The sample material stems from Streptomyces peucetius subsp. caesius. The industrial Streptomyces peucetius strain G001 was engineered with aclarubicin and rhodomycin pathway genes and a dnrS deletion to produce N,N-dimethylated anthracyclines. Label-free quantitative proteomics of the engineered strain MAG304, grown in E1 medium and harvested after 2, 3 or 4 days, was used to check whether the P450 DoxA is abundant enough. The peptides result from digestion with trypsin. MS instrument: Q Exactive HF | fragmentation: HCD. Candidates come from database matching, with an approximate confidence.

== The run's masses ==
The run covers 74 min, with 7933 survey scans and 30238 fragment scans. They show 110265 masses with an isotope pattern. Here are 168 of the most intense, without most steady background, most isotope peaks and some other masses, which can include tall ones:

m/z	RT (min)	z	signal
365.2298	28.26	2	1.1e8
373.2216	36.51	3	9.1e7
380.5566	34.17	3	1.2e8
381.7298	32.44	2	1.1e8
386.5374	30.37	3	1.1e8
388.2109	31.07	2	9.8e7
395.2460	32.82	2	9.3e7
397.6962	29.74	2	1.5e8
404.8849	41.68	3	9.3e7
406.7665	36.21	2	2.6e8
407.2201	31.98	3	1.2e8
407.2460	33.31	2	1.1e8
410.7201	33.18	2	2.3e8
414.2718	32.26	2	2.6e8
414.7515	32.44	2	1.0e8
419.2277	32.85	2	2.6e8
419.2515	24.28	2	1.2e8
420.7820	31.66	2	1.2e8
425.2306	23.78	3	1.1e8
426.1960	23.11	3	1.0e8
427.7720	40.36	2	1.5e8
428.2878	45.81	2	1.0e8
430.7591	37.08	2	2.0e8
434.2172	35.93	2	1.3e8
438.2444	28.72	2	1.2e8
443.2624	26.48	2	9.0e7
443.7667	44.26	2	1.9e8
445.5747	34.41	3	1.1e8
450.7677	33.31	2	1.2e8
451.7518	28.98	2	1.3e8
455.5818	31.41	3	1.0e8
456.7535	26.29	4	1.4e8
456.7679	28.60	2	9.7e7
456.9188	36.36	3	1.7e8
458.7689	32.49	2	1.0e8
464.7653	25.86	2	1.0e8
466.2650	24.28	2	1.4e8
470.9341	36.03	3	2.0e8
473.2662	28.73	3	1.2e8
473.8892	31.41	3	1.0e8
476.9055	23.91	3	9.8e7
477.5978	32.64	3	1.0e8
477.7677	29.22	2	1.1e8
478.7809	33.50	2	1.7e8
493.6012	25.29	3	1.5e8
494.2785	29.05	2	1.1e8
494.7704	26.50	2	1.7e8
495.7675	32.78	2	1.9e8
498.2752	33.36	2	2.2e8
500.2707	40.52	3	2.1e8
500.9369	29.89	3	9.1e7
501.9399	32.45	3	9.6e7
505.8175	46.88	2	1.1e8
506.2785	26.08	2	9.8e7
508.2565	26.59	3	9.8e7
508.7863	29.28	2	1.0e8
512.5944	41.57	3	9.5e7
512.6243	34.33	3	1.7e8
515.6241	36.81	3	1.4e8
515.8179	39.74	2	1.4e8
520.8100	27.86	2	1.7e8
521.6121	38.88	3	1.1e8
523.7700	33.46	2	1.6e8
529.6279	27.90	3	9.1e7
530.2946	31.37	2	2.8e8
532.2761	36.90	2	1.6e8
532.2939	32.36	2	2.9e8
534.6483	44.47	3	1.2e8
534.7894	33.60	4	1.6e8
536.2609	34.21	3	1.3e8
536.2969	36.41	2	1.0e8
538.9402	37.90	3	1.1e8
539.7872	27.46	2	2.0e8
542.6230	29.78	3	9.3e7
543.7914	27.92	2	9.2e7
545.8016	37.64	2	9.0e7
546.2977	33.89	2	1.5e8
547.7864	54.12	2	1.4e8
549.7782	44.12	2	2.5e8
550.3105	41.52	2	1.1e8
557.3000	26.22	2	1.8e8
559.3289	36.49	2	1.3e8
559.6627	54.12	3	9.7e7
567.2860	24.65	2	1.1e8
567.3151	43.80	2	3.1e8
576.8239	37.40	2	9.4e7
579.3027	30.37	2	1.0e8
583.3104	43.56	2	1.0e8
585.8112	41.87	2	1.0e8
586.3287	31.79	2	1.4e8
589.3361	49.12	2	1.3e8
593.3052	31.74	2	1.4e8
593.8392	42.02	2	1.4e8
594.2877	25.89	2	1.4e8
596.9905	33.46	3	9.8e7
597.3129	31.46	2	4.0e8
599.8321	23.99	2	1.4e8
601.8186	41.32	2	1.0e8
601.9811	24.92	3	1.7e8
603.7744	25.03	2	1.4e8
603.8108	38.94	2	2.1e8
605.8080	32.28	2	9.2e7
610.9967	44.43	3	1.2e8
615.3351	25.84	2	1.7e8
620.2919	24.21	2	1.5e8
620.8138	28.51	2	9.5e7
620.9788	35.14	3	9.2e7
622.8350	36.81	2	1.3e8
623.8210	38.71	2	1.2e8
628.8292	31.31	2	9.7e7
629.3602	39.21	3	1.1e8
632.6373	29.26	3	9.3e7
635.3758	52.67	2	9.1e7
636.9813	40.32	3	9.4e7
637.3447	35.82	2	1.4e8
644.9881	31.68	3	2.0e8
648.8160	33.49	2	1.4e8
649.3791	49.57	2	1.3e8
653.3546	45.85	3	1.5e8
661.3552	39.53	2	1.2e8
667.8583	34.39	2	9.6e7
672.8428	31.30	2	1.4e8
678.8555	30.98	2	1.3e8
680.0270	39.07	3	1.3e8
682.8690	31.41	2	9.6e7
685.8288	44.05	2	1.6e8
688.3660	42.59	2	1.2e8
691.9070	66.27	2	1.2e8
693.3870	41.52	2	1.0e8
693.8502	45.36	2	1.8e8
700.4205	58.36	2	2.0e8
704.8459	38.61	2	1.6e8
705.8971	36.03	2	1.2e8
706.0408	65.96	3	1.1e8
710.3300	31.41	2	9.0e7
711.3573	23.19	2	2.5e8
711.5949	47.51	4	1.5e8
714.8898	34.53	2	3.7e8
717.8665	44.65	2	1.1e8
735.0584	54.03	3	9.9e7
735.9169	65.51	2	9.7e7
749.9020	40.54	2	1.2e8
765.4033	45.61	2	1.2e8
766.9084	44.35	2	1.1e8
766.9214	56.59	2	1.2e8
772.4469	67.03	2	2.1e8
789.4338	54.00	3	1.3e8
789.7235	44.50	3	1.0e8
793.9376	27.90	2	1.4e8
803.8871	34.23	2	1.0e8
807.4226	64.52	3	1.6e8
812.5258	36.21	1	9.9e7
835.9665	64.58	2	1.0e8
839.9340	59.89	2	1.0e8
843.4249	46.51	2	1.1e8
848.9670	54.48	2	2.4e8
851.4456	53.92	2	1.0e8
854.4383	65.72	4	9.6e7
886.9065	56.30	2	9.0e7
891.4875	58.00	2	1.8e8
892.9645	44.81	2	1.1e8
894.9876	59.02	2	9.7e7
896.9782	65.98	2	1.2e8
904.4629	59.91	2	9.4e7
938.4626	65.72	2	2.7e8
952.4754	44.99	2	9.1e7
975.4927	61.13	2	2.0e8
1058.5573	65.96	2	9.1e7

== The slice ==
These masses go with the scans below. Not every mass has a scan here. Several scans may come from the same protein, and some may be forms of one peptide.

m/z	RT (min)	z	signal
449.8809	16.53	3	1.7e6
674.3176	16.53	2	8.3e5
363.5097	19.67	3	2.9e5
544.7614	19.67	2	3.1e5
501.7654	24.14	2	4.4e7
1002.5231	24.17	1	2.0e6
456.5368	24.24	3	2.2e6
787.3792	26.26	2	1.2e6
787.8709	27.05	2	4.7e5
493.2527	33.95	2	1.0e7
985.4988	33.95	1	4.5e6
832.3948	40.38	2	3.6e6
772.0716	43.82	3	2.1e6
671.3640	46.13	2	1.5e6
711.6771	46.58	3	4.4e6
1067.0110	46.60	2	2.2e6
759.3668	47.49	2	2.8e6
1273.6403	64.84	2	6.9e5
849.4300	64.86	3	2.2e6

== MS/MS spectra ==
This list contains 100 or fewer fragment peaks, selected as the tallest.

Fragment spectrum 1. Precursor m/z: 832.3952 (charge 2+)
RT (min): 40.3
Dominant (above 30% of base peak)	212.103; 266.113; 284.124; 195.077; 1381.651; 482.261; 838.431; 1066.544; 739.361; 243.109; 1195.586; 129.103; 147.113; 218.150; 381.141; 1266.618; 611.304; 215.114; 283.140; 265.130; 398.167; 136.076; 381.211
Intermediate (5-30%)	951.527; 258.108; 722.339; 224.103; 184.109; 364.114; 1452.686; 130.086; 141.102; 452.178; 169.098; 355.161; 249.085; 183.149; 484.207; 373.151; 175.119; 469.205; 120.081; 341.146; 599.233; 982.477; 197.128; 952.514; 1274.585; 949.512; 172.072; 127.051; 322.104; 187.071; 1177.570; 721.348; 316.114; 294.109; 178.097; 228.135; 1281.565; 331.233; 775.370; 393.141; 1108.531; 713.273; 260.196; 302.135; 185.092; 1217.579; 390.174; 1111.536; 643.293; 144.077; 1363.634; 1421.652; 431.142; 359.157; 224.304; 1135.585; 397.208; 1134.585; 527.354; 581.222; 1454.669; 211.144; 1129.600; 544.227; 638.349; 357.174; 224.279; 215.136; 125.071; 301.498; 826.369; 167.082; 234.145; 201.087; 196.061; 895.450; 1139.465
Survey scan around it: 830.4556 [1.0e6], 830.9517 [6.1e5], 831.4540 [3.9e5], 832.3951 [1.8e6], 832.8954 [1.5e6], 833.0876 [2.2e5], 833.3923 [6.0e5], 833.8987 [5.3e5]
Peptide candidates:
1. NPADAEDLVQETYAK, 0.99
Protein: Sigma-70 family RNA polymerase sigma factor (OGH68_24415, A0ABY6IL79)
What each peak is: 129.103 -> y1-H2O+, 130.086 -> y1-NH3+, 136.076 -> imm Y, 141.102 -> internal PA-CO, 147.113 -> y1+, 169.098 -> internal PA, 184.109 -> a2+, 187.071 -> internal AD, 195.077 -> b2-NH3+, 201.087 -> internal AE, 212.103 -> b2+, 218.150 -> y2+, 228.135 -> internal VQ, 258.108 -> internal QE, 265.130 -> b3-H2O+, 266.113 -> b3-NH3+, 283.140 -> b3+, 284.124 -> internal PAD, 316.114 -> internal DAE, 341.146 -> internal QET-H2O, 355.161 -> internal PADA, 357.174 -> internal VQE, 359.157 -> internal QET, 381.141 -> b4-NH3+, 381.211 -> y3+, 398.167 -> b4+, 431.142 -> internal DAED, 452.178 -> b5-NH3+, 469.205 -> b5+, 482.261 -> y4+, 484.207 -> internal PADAE, 581.222 -> b6-NH3+, 599.233 -> internal PADAED, 611.304 -> y5+, 713.273 -> b7+, 721.348 -> y6-H2O+, 722.339 -> y6-NH3+, 739.361 -> y6+, 775.370 -> y14++, 838.431 -> y7+, 1066.544 -> y9+, 1177.570 -> y10-H2O+, 1195.586 -> y10+, 1266.618 -> y11+, 1363.634 -> y12-H2O+, 1381.651 -> y12+, 1452.686 -> y13+

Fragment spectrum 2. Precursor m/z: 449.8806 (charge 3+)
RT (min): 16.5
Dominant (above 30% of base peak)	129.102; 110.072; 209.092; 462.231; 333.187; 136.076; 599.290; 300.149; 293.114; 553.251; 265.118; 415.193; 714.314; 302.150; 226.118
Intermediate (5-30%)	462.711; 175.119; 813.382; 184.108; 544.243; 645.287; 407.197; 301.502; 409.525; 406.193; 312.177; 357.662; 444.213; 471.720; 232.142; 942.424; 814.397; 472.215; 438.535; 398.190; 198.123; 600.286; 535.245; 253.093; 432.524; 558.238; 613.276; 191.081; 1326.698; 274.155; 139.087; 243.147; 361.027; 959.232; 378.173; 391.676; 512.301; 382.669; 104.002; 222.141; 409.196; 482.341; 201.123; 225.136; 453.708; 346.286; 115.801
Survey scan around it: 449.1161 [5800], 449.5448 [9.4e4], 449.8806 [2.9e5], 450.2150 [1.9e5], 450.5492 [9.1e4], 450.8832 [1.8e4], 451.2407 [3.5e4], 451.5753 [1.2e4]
Peptide candidates:
1. NKYEVDHETGR, 0.99
Protein: Inorganic pyrophosphatase (ppa, A0ABY6IHV6)
What each peak is: 110.072 -> imm H, 136.076 -> imm Y, 175.119 -> y1+, 225.136 -> b2-H2O+, 226.118 -> b2-NH3+, 232.142 -> y2+, 243.147 -> b2+, 253.093 -> internal DH, 265.118 -> internal YE-CO, 293.114 -> internal YE, 300.149 -> y5++, 333.187 -> y3+, 357.662 -> y6++, 398.190 -> y7-H2O++, 407.197 -> y7++, 444.213 -> parent-NH3+++, 462.231 -> y4+, 462.711 -> y8-H2O++, 471.720 -> y8++, 535.245 -> b4+, 544.243 -> y9-H2O++, 553.251 -> y9++, 599.290 -> y5+, 714.314 -> y6+, 813.382 -> y7+, 942.424 -> y8+

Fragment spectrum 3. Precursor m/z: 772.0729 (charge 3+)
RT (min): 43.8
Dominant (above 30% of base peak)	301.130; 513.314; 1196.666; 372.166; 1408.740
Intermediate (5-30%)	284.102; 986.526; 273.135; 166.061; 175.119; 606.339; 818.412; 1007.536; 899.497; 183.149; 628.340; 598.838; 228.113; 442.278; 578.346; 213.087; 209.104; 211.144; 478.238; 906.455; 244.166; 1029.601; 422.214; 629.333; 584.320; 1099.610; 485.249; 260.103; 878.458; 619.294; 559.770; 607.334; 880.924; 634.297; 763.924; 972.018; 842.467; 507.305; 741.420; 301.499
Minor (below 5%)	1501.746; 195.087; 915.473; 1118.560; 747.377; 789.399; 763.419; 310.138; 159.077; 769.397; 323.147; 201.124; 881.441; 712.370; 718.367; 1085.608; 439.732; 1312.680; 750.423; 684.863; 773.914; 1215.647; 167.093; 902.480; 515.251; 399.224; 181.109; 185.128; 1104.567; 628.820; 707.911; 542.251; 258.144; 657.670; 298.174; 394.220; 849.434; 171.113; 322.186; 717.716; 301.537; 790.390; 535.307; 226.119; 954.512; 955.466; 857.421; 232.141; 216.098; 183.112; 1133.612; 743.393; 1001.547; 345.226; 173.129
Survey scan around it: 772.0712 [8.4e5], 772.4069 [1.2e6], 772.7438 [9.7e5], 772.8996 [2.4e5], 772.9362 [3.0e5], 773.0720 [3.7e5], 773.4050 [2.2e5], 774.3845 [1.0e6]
Peptide candidates:
1. YHALVQGHPDPLSGTIDAPIGR, 0.99
What each peak is: 159.077 -> internal GT, 167.093 -> internal GH-CO, 171.113 -> internal IG, 173.129 -> internal LS-CO, 175.119 -> y1+, 181.109 -> internal HA-CO, 183.112 -> internal LS-H2O, 183.149 -> internal PL-CO, 185.128 -> internal AL, 195.087 -> internal GH, 201.124 -> internal LS, 209.104 -> internal HA, 211.144 -> internal PL, 213.087 -> internal PD, 232.141 -> y2+, 258.144 -> internal LSG, 273.135 -> a2+, 298.174 -> internal PLS, 301.130 -> b2+, 310.138 -> internal PDP, 322.186 -> internal HAL, 323.147 -> internal QGH, 345.226 -> y3+, 372.166 -> b3+, 422.214 -> internal VQGH, 442.278 -> y4+, 485.249 -> b4+, 513.314 -> y5+, 559.770 -> b10++, 584.320 -> b5+, 598.838 -> y12++, 628.340 -> y6+, 712.370 -> b6+, 717.716 -> y21+++, 741.420 -> y7+, 769.397 -> b7+, 842.467 -> y8+, 857.421 -> y17-NH3++, 878.458 -> a8+, 899.497 -> y9+, 906.455 -> b8+, 915.473 -> y18++, 972.018 -> y19++, 986.526 -> y10+, 1007.536 -> y20++, 1099.610 -> y11+, 1196.666 -> y12+, 1408.740 -> y14+

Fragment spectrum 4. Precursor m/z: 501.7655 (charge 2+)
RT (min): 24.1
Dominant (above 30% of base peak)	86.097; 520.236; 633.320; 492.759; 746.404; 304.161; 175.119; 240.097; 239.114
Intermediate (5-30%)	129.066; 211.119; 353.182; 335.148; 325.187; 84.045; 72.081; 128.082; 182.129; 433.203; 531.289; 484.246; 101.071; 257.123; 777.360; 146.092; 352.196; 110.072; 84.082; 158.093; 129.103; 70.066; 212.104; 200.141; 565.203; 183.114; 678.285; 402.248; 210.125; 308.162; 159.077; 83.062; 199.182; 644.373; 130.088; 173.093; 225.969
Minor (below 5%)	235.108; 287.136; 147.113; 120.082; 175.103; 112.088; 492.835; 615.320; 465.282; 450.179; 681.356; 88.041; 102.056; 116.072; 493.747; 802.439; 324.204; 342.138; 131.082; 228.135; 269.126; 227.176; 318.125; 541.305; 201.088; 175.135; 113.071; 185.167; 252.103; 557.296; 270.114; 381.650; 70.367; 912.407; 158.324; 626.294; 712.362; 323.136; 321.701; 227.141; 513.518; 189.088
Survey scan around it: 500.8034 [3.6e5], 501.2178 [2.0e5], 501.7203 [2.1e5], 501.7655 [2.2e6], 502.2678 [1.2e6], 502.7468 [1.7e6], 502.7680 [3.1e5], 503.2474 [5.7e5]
Peptide candidates:
1. QQILSEER, 0.99
What each peak is: 84.045 -> imm E-H2O, 86.097 -> imm L/I, 101.071 -> a1+, 102.056 -> imm E, 112.088 -> imm R-NH3, 158.093 -> y1-NH3+, 175.119 -> y1+, 199.182 -> internal IL-CO, 227.176 -> internal IL, 239.114 -> b2-H2O+, 240.097 -> b2-NH3+, 257.123 -> b2+, 287.136 -> y2-NH3+, 304.161 -> y2+, 308.162 -> y5-H2O++, 352.196 -> b3-H2O+, 353.182 -> b3-NH3+, 433.203 -> y3+, 465.282 -> b4-H2O+, 492.759 -> parent-H2O++, 520.236 -> y4+, 633.320 -> y5+, 681.356 -> b6-H2O+, 746.404 -> y6+

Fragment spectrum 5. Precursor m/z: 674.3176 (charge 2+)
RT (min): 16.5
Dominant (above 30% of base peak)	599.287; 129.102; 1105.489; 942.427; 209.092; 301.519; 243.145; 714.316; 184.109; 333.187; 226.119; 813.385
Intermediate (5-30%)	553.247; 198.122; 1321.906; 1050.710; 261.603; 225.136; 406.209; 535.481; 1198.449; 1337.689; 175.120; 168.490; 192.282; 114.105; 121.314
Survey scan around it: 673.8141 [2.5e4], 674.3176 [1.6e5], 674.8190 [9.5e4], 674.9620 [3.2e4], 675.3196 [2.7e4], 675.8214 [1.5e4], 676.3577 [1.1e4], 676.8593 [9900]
Same neutral mass as scan 2, in a different charge state and at about the same time. Shared peaks include that scan's b2+, y1+, y3+, y5+, y6+, y7+, y8+ and y9++.
Peptide candidates:
1. NKYEVDHETGR, 0.99
Protein: Inorganic pyrophosphatase (ppa, A0ABY6IHV6)
What each peak is: 175.120 -> y1+, 225.136 -> b2-H2O+, 226.119 -> b2-NH3+, 243.145 -> b2+, 333.187 -> y3+, 406.209 -> b3+, 553.247 -> y9++, 599.287 -> y5+, 714.316 -> y6+, 813.385 -> y7+, 942.427 -> y8+, 1105.489 -> y9+

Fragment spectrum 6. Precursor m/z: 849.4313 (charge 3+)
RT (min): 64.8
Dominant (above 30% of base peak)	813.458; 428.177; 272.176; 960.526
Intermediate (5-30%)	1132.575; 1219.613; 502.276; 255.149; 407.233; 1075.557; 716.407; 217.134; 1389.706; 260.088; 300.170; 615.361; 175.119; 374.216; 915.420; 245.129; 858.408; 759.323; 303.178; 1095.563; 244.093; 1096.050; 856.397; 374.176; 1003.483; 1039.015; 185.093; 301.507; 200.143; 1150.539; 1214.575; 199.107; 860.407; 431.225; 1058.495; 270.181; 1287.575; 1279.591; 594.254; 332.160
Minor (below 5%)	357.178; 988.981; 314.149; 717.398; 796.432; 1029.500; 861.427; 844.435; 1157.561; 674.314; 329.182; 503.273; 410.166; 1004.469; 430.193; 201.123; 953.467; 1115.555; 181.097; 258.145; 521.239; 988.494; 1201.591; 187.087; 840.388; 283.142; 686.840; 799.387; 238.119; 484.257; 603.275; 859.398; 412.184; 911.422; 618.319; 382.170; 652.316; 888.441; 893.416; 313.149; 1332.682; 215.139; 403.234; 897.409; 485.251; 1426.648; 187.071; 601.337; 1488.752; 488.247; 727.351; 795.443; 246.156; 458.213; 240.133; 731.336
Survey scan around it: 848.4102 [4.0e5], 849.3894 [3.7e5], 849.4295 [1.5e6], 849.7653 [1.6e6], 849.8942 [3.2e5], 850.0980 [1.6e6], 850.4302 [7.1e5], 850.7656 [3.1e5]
Peptide candidates:
1. WLPSAGDPSFVGLSGDFPTIQAGAR, 0.99
What each peak is: 175.119 -> y1+, 181.097 -> internal PT-H2O, 185.093 -> internal PS, 199.107 -> internal PT, 201.123 -> internal LS, 215.139 -> internal TI, 217.134 -> internal FP-CO, 240.133 -> internal GLS-H2O, 244.093 -> internal AGD, 245.129 -> internal FP, 246.156 -> y2+, 258.145 -> internal GLS, 260.088 -> internal SGD, 270.181 -> internal VGL, 272.176 -> a2+, 300.170 -> b2+, 303.178 -> y3+, 313.149 -> internal PSAG, 314.149 -> internal PSF-H2O, 332.160 -> internal PSF, 374.216 -> y4+, 407.233 -> y8++, 428.177 -> internal PSAGD, 484.257 -> b4+, 485.251 -> y5-NH3+, 488.247 -> internal PSFVG, 502.276 -> y5+, 601.337 -> internal PSFVGL, 615.361 -> y6+, 686.840 -> y14-NH3++, 716.407 -> y7+, 727.351 -> b7+, 795.443 -> y8-H2O+, 796.432 -> y8-NH3+, 813.458 -> y8+, 893.416 -> b9-H2O+, 911.422 -> b9+, 960.526 -> y9+, 1058.495 -> b10+, 1075.557 -> y10+, 1115.555 -> y11-NH3+, 1132.575 -> y11+, 1157.561 -> b11+, 1201.591 -> y12-H2O+, 1214.575 -> b12+, 1219.613 -> y12+, 1332.682 -> y13+, 1389.706 -> y14+

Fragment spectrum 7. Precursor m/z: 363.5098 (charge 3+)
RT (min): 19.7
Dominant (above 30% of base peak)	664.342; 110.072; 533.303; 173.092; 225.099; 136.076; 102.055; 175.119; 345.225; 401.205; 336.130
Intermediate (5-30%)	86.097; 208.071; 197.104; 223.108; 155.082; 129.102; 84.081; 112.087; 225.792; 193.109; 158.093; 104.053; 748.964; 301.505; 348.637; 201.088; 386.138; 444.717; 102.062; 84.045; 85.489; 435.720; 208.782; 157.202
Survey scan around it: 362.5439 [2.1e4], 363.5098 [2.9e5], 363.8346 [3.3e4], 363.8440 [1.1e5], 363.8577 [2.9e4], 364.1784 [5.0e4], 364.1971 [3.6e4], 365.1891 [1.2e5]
Peptide candidates:
1. AESHMSTGLR, 0.99
Protein: Sigma-70 family RNA polymerase sigma factor (OGH68_24415, A0ABY6IL79)
What each peak is: 84.045 -> imm E-H2O, 86.097 -> imm L/I, 102.055 -> imm E, 104.053 -> imm M, 110.072 -> imm H, 112.087 -> imm R-NH3, 158.093 -> y1-NH3+, 173.092 -> a2+, 175.119 -> y1+, 197.104 -> internal SH-CO, 201.088 -> b2+, 225.099 -> internal SH, 345.225 -> y3+, 401.205 -> y7++, 435.720 -> y8-H2O++, 444.717 -> y8++, 533.303 -> y5+, 664.342 -> y6+

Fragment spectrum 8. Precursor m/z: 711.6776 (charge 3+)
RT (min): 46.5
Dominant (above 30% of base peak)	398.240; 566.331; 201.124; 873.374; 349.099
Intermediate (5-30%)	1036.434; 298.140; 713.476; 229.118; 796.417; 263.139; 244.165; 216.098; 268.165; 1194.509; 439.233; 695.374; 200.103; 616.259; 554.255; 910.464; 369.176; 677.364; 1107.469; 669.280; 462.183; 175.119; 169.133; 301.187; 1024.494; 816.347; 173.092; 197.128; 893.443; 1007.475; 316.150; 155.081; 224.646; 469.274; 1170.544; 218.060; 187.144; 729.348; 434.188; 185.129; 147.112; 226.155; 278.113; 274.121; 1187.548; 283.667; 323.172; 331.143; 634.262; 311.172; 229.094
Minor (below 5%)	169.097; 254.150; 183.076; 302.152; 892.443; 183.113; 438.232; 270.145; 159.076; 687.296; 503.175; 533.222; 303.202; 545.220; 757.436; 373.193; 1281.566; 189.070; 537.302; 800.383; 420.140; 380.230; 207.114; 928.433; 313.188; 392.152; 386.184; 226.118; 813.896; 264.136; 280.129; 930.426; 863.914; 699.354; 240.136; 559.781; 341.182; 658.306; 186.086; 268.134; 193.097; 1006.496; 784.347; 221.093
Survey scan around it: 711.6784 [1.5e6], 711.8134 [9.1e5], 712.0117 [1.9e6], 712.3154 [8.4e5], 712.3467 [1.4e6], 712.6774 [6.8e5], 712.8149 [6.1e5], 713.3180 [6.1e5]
Peptide candidates:
1. ATIC(+57.02)GMIAQYNNTEPAPGPK, 0.99
What each peak is: 147.112 -> y1+, 155.081 -> b2-H2O+, 173.092 -> b2+, 226.118 -> internal APG, 226.155 -> y2-H2O+, 244.165 -> y2+, 268.165 -> b3-H2O+, 280.129 -> internal EPA-H2O, 283.667 -> y6++, 298.140 -> internal EPA, 301.187 -> y3+, 302.152 -> internal GMI, 313.188 -> internal IAQ, 323.172 -> internal PAPG, 331.143 -> internal IC(+57.02)G, 349.099 -> internal C(+57.02)GM, 380.230 -> y4-H2O+, 398.240 -> y4+, 462.183 -> internal IC(+57.02)GM, 469.274 -> y5+, 566.331 -> y6+, 616.259 -> b6-H2O+, 634.262 -> b6+, 658.306 -> y12++, 677.364 -> y7-H2O+, 695.374 -> y7+, 729.348 -> b7-H2O+, 796.417 -> y8+, 800.383 -> b8-H2O+, 892.443 -> y9-H2O+, 893.443 -> y9-NH3+, 910.464 -> y9+, 928.433 -> b9-H2O+, 1006.496 -> y10-H2O+, 1007.475 -> y10-NH3+, 1024.494 -> y10+, 1170.544 -> y11-NH3+, 1187.548 -> y11+
Looks chimeric with: DLSAYGFDDYTR [z=2] - 175.119 -> y1+, 229.118 -> b2+, 316.150 -> b3+, 554.255 -> y4+, 669.280 -> y5+, 816.347 -> y6+, 873.374 -> y7+, 1036.434 -> y8+, 1107.469 -> y9+, 1194.509 -> y10+

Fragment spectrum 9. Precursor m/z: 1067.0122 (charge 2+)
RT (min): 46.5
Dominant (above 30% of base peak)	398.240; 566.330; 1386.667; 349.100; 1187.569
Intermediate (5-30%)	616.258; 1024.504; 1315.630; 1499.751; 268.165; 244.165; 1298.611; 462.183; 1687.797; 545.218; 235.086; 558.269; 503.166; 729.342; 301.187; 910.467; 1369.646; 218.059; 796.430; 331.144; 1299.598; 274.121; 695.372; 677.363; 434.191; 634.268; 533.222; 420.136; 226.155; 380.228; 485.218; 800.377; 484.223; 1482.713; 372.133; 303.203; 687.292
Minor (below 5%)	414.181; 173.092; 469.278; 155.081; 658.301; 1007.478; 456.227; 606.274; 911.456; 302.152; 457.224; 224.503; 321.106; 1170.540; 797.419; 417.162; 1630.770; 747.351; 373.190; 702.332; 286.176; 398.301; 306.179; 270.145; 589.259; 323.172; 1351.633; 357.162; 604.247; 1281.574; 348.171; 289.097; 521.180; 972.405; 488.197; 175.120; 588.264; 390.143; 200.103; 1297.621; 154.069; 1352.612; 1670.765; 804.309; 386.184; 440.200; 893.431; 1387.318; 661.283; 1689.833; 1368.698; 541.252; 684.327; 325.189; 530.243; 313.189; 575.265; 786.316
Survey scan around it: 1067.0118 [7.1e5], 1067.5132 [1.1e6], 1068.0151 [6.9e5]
Same neutral mass as scan 8, at another charge and at about the same time. Shared peaks include scan 8's y3+, y4+, y5+, y6+, y7+, y9+, y10+ and y11+.
Peptide candidates:
1. ATIC(+57.02)GMIAQYNNTEPAPGPK, 0.99
What each peak is: 155.081 -> b2-H2O+, 173.092 -> b2+, 200.103 -> internal AQ, 218.059 -> internal C(+57.02)G, 226.155 -> y2-H2O+, 244.165 -> y2+, 268.165 -> b3-H2O+, 274.121 -> internal IC(+57.02), 286.176 -> b3+, 301.187 -> y3+, 302.152 -> internal GMI, 313.189 -> internal IAQ, 323.172 -> internal PAPG, 331.144 -> internal IC(+57.02)G, 349.100 -> internal C(+57.02)GM, 373.190 -> internal GMIA, 380.228 -> y4-H2O+, 398.240 -> y4+, 462.183 -> internal IC(+57.02)GM, 469.278 -> y5+, 485.218 -> b5-H2O+, 566.330 -> y6+, 606.274 -> a6+, 616.258 -> b6-H2O+, 634.268 -> b6+, 677.363 -> y7-H2O+, 695.372 -> y7+, 729.342 -> b7-H2O+, 747.351 -> b7+, 800.377 -> b8-H2O+, 893.431 -> y9-NH3+, 910.467 -> y9+, 1007.478 -> y10-NH3+, 1024.504 -> y10+, 1170.540 -> y11-NH3+, 1187.569 -> y11+, 1297.621 -> y12-H2O+, 1298.611 -> y12-NH3+, 1315.630 -> y12+, 1369.646 -> y13-NH3+, 1386.667 -> y13+, 1482.713 -> y14-NH3+, 1499.751 -> y14+, 1687.797 -> y16+

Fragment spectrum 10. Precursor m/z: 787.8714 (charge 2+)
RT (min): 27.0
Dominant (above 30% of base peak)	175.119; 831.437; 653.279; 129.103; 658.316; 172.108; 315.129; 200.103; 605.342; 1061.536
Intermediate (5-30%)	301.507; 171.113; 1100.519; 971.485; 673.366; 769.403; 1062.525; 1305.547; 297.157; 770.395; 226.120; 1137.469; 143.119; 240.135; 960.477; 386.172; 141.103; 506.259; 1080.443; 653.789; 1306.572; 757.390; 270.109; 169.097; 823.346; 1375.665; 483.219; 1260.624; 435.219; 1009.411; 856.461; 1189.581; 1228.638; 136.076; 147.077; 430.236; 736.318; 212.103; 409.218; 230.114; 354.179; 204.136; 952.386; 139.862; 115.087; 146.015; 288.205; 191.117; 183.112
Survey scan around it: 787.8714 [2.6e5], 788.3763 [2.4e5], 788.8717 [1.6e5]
Peptide candidates:
1. GLVPAGAGESN(+0.98)DAKGSGS, 0.95
Protein: Sigma-70 family RNA polymerase sigma factor (OGH68_24415, A0ABY6IL79)
What each peak is: 143.119 -> a2+, 171.113 -> b2+, 200.103 -> internal AGA, 226.120 -> internal PAG, 297.157 -> internal PAGA, 315.129 -> internal GAGE, 354.179 -> internal PAGAG, 435.219 -> y5+, 483.219 -> internal PAGAGE, 506.259 -> y6+, 605.342 -> b8-H2O+, 653.279 -> y15++, 736.318 -> y8+, 823.346 -> y9+, 952.386 -> y10+, 1009.411 -> y11+, 1080.443 -> y12+, 1137.469 -> y13+, 1305.547 -> y15+

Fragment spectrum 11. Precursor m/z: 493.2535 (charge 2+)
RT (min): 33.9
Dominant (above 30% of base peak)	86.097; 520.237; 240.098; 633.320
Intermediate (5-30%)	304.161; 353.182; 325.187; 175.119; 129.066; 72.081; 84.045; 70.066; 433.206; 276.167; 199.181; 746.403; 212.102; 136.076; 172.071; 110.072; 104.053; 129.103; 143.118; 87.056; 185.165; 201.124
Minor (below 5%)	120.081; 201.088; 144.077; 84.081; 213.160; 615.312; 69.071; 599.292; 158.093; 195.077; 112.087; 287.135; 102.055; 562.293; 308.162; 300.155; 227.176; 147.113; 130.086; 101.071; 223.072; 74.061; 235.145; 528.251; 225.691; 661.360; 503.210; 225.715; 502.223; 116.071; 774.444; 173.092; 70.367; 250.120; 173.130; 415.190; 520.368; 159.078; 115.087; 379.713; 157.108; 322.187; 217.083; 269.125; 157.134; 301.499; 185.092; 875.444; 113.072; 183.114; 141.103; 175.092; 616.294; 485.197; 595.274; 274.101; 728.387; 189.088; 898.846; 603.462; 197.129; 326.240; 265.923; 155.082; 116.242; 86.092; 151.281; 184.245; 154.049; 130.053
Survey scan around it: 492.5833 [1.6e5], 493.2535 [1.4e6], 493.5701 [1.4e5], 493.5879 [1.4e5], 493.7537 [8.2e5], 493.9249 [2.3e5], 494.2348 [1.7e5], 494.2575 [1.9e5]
Relative to scan 4, the neutral mass is about 17.02 Da lighter. The peaks in common include scan 4's y1+, y2+, y3+, y4+, y5+ and y6+. Shifted by that mass: that scan's b2+ to 240.098.
Peptide candidates:
1. (-17.03)-QQILSEER, 0.99
What each peak is: 84.045 -> a1+, 86.097 -> imm L/I, 101.071 -> imm Q, 102.055 -> imm E, 112.087 -> imm R-NH3, 157.108 -> y1-H2O+, 158.093 -> y1-NH3+, 173.130 -> internal LS-CO, 175.119 -> y1+, 183.114 -> internal LS-H2O, 189.088 -> internal SE-CO, 199.181 -> internal IL-CO, 201.124 -> internal LS, 212.102 -> a2+, 217.083 -> internal SE, 223.072 -> b2-NH3+, 227.176 -> internal IL, 240.098 -> b2+, 287.135 -> y2-NH3+, 304.161 -> y2+, 308.162 -> y5-H2O++, 325.187 -> a3+, 353.182 -> b3+, 415.190 -> y3-H2O+, 433.206 -> y3+, 502.223 -> y4-H2O+, 503.210 -> y4-NH3+, 520.237 -> y4+, 615.312 -> y5-H2O+, 616.294 -> y5-NH3+, 633.320 -> y5+, 728.387 -> y6-H2O+, 746.403 -> y6+

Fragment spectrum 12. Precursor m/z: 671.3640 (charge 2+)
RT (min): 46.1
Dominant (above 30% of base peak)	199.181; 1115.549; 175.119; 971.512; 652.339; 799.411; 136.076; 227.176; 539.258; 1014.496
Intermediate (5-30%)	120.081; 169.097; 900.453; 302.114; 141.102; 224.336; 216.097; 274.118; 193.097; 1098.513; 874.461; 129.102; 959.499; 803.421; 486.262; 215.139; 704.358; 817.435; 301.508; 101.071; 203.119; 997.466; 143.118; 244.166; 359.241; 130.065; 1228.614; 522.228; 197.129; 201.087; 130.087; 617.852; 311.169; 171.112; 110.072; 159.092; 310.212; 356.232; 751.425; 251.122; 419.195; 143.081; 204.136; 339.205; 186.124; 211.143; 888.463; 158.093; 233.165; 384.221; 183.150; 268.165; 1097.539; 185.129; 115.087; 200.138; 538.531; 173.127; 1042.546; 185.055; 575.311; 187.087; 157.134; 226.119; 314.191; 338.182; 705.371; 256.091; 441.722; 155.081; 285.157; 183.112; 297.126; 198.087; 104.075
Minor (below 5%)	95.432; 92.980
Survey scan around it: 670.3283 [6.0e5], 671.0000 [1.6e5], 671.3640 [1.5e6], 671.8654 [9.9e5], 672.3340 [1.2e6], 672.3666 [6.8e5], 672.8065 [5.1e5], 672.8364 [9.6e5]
Peptide candidates:
1. ILTNTFINSYR, 0.99
Protein: Sigma-70 family RNA polymerase sigma factor (OGH68_24415, A0ABY6IL79)
What each peak is: 120.081 -> imm F, 136.076 -> imm Y, 158.093 -> y1-NH3+, 175.119 -> y1+, 197.129 -> internal LT-H2O, 198.087 -> internal TN-H2O, 199.181 -> a2+, 215.139 -> internal LT, 216.097 -> internal TN, 227.176 -> b2+, 310.212 -> b3-H2O+, 338.182 -> y2+, 441.722 -> y7-H2O++, 522.228 -> y4-NH3+, 539.258 -> y4+, 652.339 -> y5+, 799.411 -> y6+, 900.453 -> y7+, 997.466 -> y8-NH3+, 1014.496 -> y8+, 1097.539 -> y9-H2O+, 1098.513 -> y9-NH3+, 1115.549 -> y9+
Looks chimeric with: DWAPAVETDALR [z=2] - 302.114 -> b2+, 359.241 -> y3+, 575.311 -> y5+, 704.358 -> y6+, 803.421 -> y7+, 874.461 -> y8+, 971.512 -> y9+, 1042.546 -> y10+

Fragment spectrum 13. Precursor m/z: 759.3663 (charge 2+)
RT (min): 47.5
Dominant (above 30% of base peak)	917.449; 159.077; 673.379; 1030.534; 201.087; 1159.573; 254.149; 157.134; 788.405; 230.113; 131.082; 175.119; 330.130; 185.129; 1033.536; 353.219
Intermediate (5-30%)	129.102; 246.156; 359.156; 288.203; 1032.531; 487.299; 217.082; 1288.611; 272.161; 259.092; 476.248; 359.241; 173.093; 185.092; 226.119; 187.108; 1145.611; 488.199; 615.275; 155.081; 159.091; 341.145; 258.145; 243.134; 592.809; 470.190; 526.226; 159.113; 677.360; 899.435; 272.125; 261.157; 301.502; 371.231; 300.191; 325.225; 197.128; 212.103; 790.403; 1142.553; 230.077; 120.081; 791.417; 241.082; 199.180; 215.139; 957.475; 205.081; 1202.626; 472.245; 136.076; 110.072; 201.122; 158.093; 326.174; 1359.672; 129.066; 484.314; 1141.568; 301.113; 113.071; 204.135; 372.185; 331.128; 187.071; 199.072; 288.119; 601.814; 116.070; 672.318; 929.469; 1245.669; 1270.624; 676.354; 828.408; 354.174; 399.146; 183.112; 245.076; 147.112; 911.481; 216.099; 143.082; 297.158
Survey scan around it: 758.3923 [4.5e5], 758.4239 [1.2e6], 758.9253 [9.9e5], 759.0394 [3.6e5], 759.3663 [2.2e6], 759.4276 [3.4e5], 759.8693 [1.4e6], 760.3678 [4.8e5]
Peptide candidates:
1. SAAEEIEDWQLAR, 0.99
Protein: Sigma-70 family RNA polymerase sigma factor (OGH68_24415, A0ABY6IL79)
What each peak is: 131.082 -> a2+, 143.082 -> internal AA, 158.093 -> y1-NH3+, 159.077 -> b2+, 159.091 -> imm W, 173.093 -> internal AE-CO, 175.119 -> y1+, 201.087 -> internal AE, 212.103 -> b3-H2O+, 215.139 -> internal EI-CO, 217.082 -> internal ED-CO, 230.113 -> b3+, 241.082 -> internal EE-H2O, 243.134 -> internal EI, 245.076 -> internal ED, 246.156 -> y2+, 259.092 -> internal EE, 272.125 -> internal AAE, 330.130 -> internal AEE, 341.145 -> b4-H2O+, 359.156 -> b4+, 359.241 -> y3+, 470.190 -> b5-H2O+, 487.299 -> y4+, 488.199 -> b5+, 673.379 -> y5+, 788.405 -> y6+, 899.435 -> y7-H2O+, 917.449 -> y7+, 1030.534 -> y8+, 1141.568 -> y9-H2O+, 1142.553 -> y9-NH3+, 1159.573 -> y9+, 1288.611 -> y10+
Looks chimeric with: AISVIIENSLSQNK [z=2] - 147.112 -> y1+, 185.129 -> b2+, 261.157 -> y2+, 272.161 -> b3+, 371.231 -> b4+, 476.248 -> y4+, 484.314 -> b5+, 790.403 -> y7+, 1032.531 -> y9+, 1145.611 -> y10+

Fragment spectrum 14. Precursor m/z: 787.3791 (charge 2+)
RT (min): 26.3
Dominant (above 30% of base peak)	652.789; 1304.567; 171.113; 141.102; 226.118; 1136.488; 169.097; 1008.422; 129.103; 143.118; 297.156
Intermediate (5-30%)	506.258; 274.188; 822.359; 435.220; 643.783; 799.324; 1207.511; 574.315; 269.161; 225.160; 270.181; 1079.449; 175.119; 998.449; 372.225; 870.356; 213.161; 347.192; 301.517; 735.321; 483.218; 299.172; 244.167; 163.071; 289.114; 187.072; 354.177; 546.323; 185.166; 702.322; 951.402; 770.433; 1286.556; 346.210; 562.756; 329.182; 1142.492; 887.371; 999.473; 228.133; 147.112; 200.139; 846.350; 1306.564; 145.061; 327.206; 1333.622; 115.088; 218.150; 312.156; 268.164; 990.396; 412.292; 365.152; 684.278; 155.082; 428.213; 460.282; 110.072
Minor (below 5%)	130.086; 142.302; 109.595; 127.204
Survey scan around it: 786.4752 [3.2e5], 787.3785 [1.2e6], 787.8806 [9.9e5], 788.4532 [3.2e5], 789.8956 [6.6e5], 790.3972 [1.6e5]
Compared with scan 10, the neutral mass is about 0.98 Da lighter. The peaks in common include scan 10's b2+, y5+ and y6+. Shifted by that mass: that scan's y8+ to 735.321, y9+ to 822.359, y10+ to 951.402, y11+ to 1008.422, y12+ to 1079.449.
Peptide candidates:
1. GLVPAGAGESNDAKGSGS, 0.99
Protein: Sigma-70 family RNA polymerase sigma factor (OGH68_24415, A0ABY6IL79)
What each peak is: 141.102 -> internal PA-CO, 143.118 -> a2+, 145.061 -> y2-H2O+, 163.071 -> y2+, 169.097 -> internal PA, 171.113 -> b2+, 185.166 -> internal LV-CO, 187.072 -> internal GE, 200.139 -> internal AK, 213.161 -> internal LV, 226.118 -> internal PAG, 268.164 -> internal VPA, 270.181 -> b3+, 289.114 -> y4-H2O+, 297.156 -> internal PAGA, 354.177 -> internal PAGAG, 435.220 -> y5+, 483.218 -> internal PAGAGE, 506.258 -> y6+, 643.783 -> y15-H2O++, 652.789 -> y15++, 702.322 -> y16++, 735.321 -> y8+, 822.359 -> y9+, 951.402 -> y10+, 1008.422 -> y11+, 1079.449 -> y12+, 1136.488 -> y13+, 1207.511 -> y14+, 1286.556 -> y15-H2O+, 1304.567 -> y15+

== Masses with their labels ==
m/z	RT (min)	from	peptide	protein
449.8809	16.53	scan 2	NKYEVDHETGR	ppa
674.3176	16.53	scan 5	NKYEVDHETGR	ppa
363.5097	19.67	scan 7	AESHMSTGLR	Sigma-70 family RNA polymerase sigma factor (A0ABY6IL79)
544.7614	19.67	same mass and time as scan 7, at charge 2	AESHMSTGLR	Sigma-70 family RNA polymerase sigma factor (A0ABY6IL79)
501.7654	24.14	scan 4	QQILSEER	-
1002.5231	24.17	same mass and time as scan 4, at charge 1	QQILSEER	-
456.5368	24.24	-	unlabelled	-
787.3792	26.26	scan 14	GLVPAGAGESNDAKGSGS	Sigma-70 family RNA polymerase sigma factor (A0ABY6IL79)
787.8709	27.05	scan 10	GLVPAGAGESN(+0.98)DAKGSGS	Sigma-70 family RNA polymerase sigma factor (A0ABY6IL79)
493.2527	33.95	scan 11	(-17.03)-QQILSEER	-
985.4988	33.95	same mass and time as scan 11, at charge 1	(-17.03)-QQILSEER	-
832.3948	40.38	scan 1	NPADAEDLVQETYAK	Sigma-70 family RNA polymerase sigma factor (A0ABY6IL79)
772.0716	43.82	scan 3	YHALVQGHPDPLSGTIDAPIGR	-
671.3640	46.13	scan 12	ILTNTFINSYR	Sigma-70 family RNA polymerase sigma factor (A0ABY6IL79)
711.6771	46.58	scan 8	ATIC(+57.02)GMIAQYNNTEPAPGPK	-
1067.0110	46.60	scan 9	ATIC(+57.02)GMIAQYNNTEPAPGPK	-
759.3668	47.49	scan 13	SAAEEIEDWQLAR	Sigma-70 family RNA polymerase sigma factor (A0ABY6IL79)
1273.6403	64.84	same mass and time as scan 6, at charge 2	WLPSAGDPSFVGLSGDFPTIQAGAR	-
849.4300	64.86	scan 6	WLPSAGDPSFVGLSGDFPTIQAGAR	-

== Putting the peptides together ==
- Scans 1, 7, 10, 12, 13 and 14: 5 peptides of Sigma-70 family RNA polymerase sigma factor (OGH68_24415, A0ABY6IL79). These scans cover residues 51-65, 86-96, 105-127 and 204-221 of its 221 residues.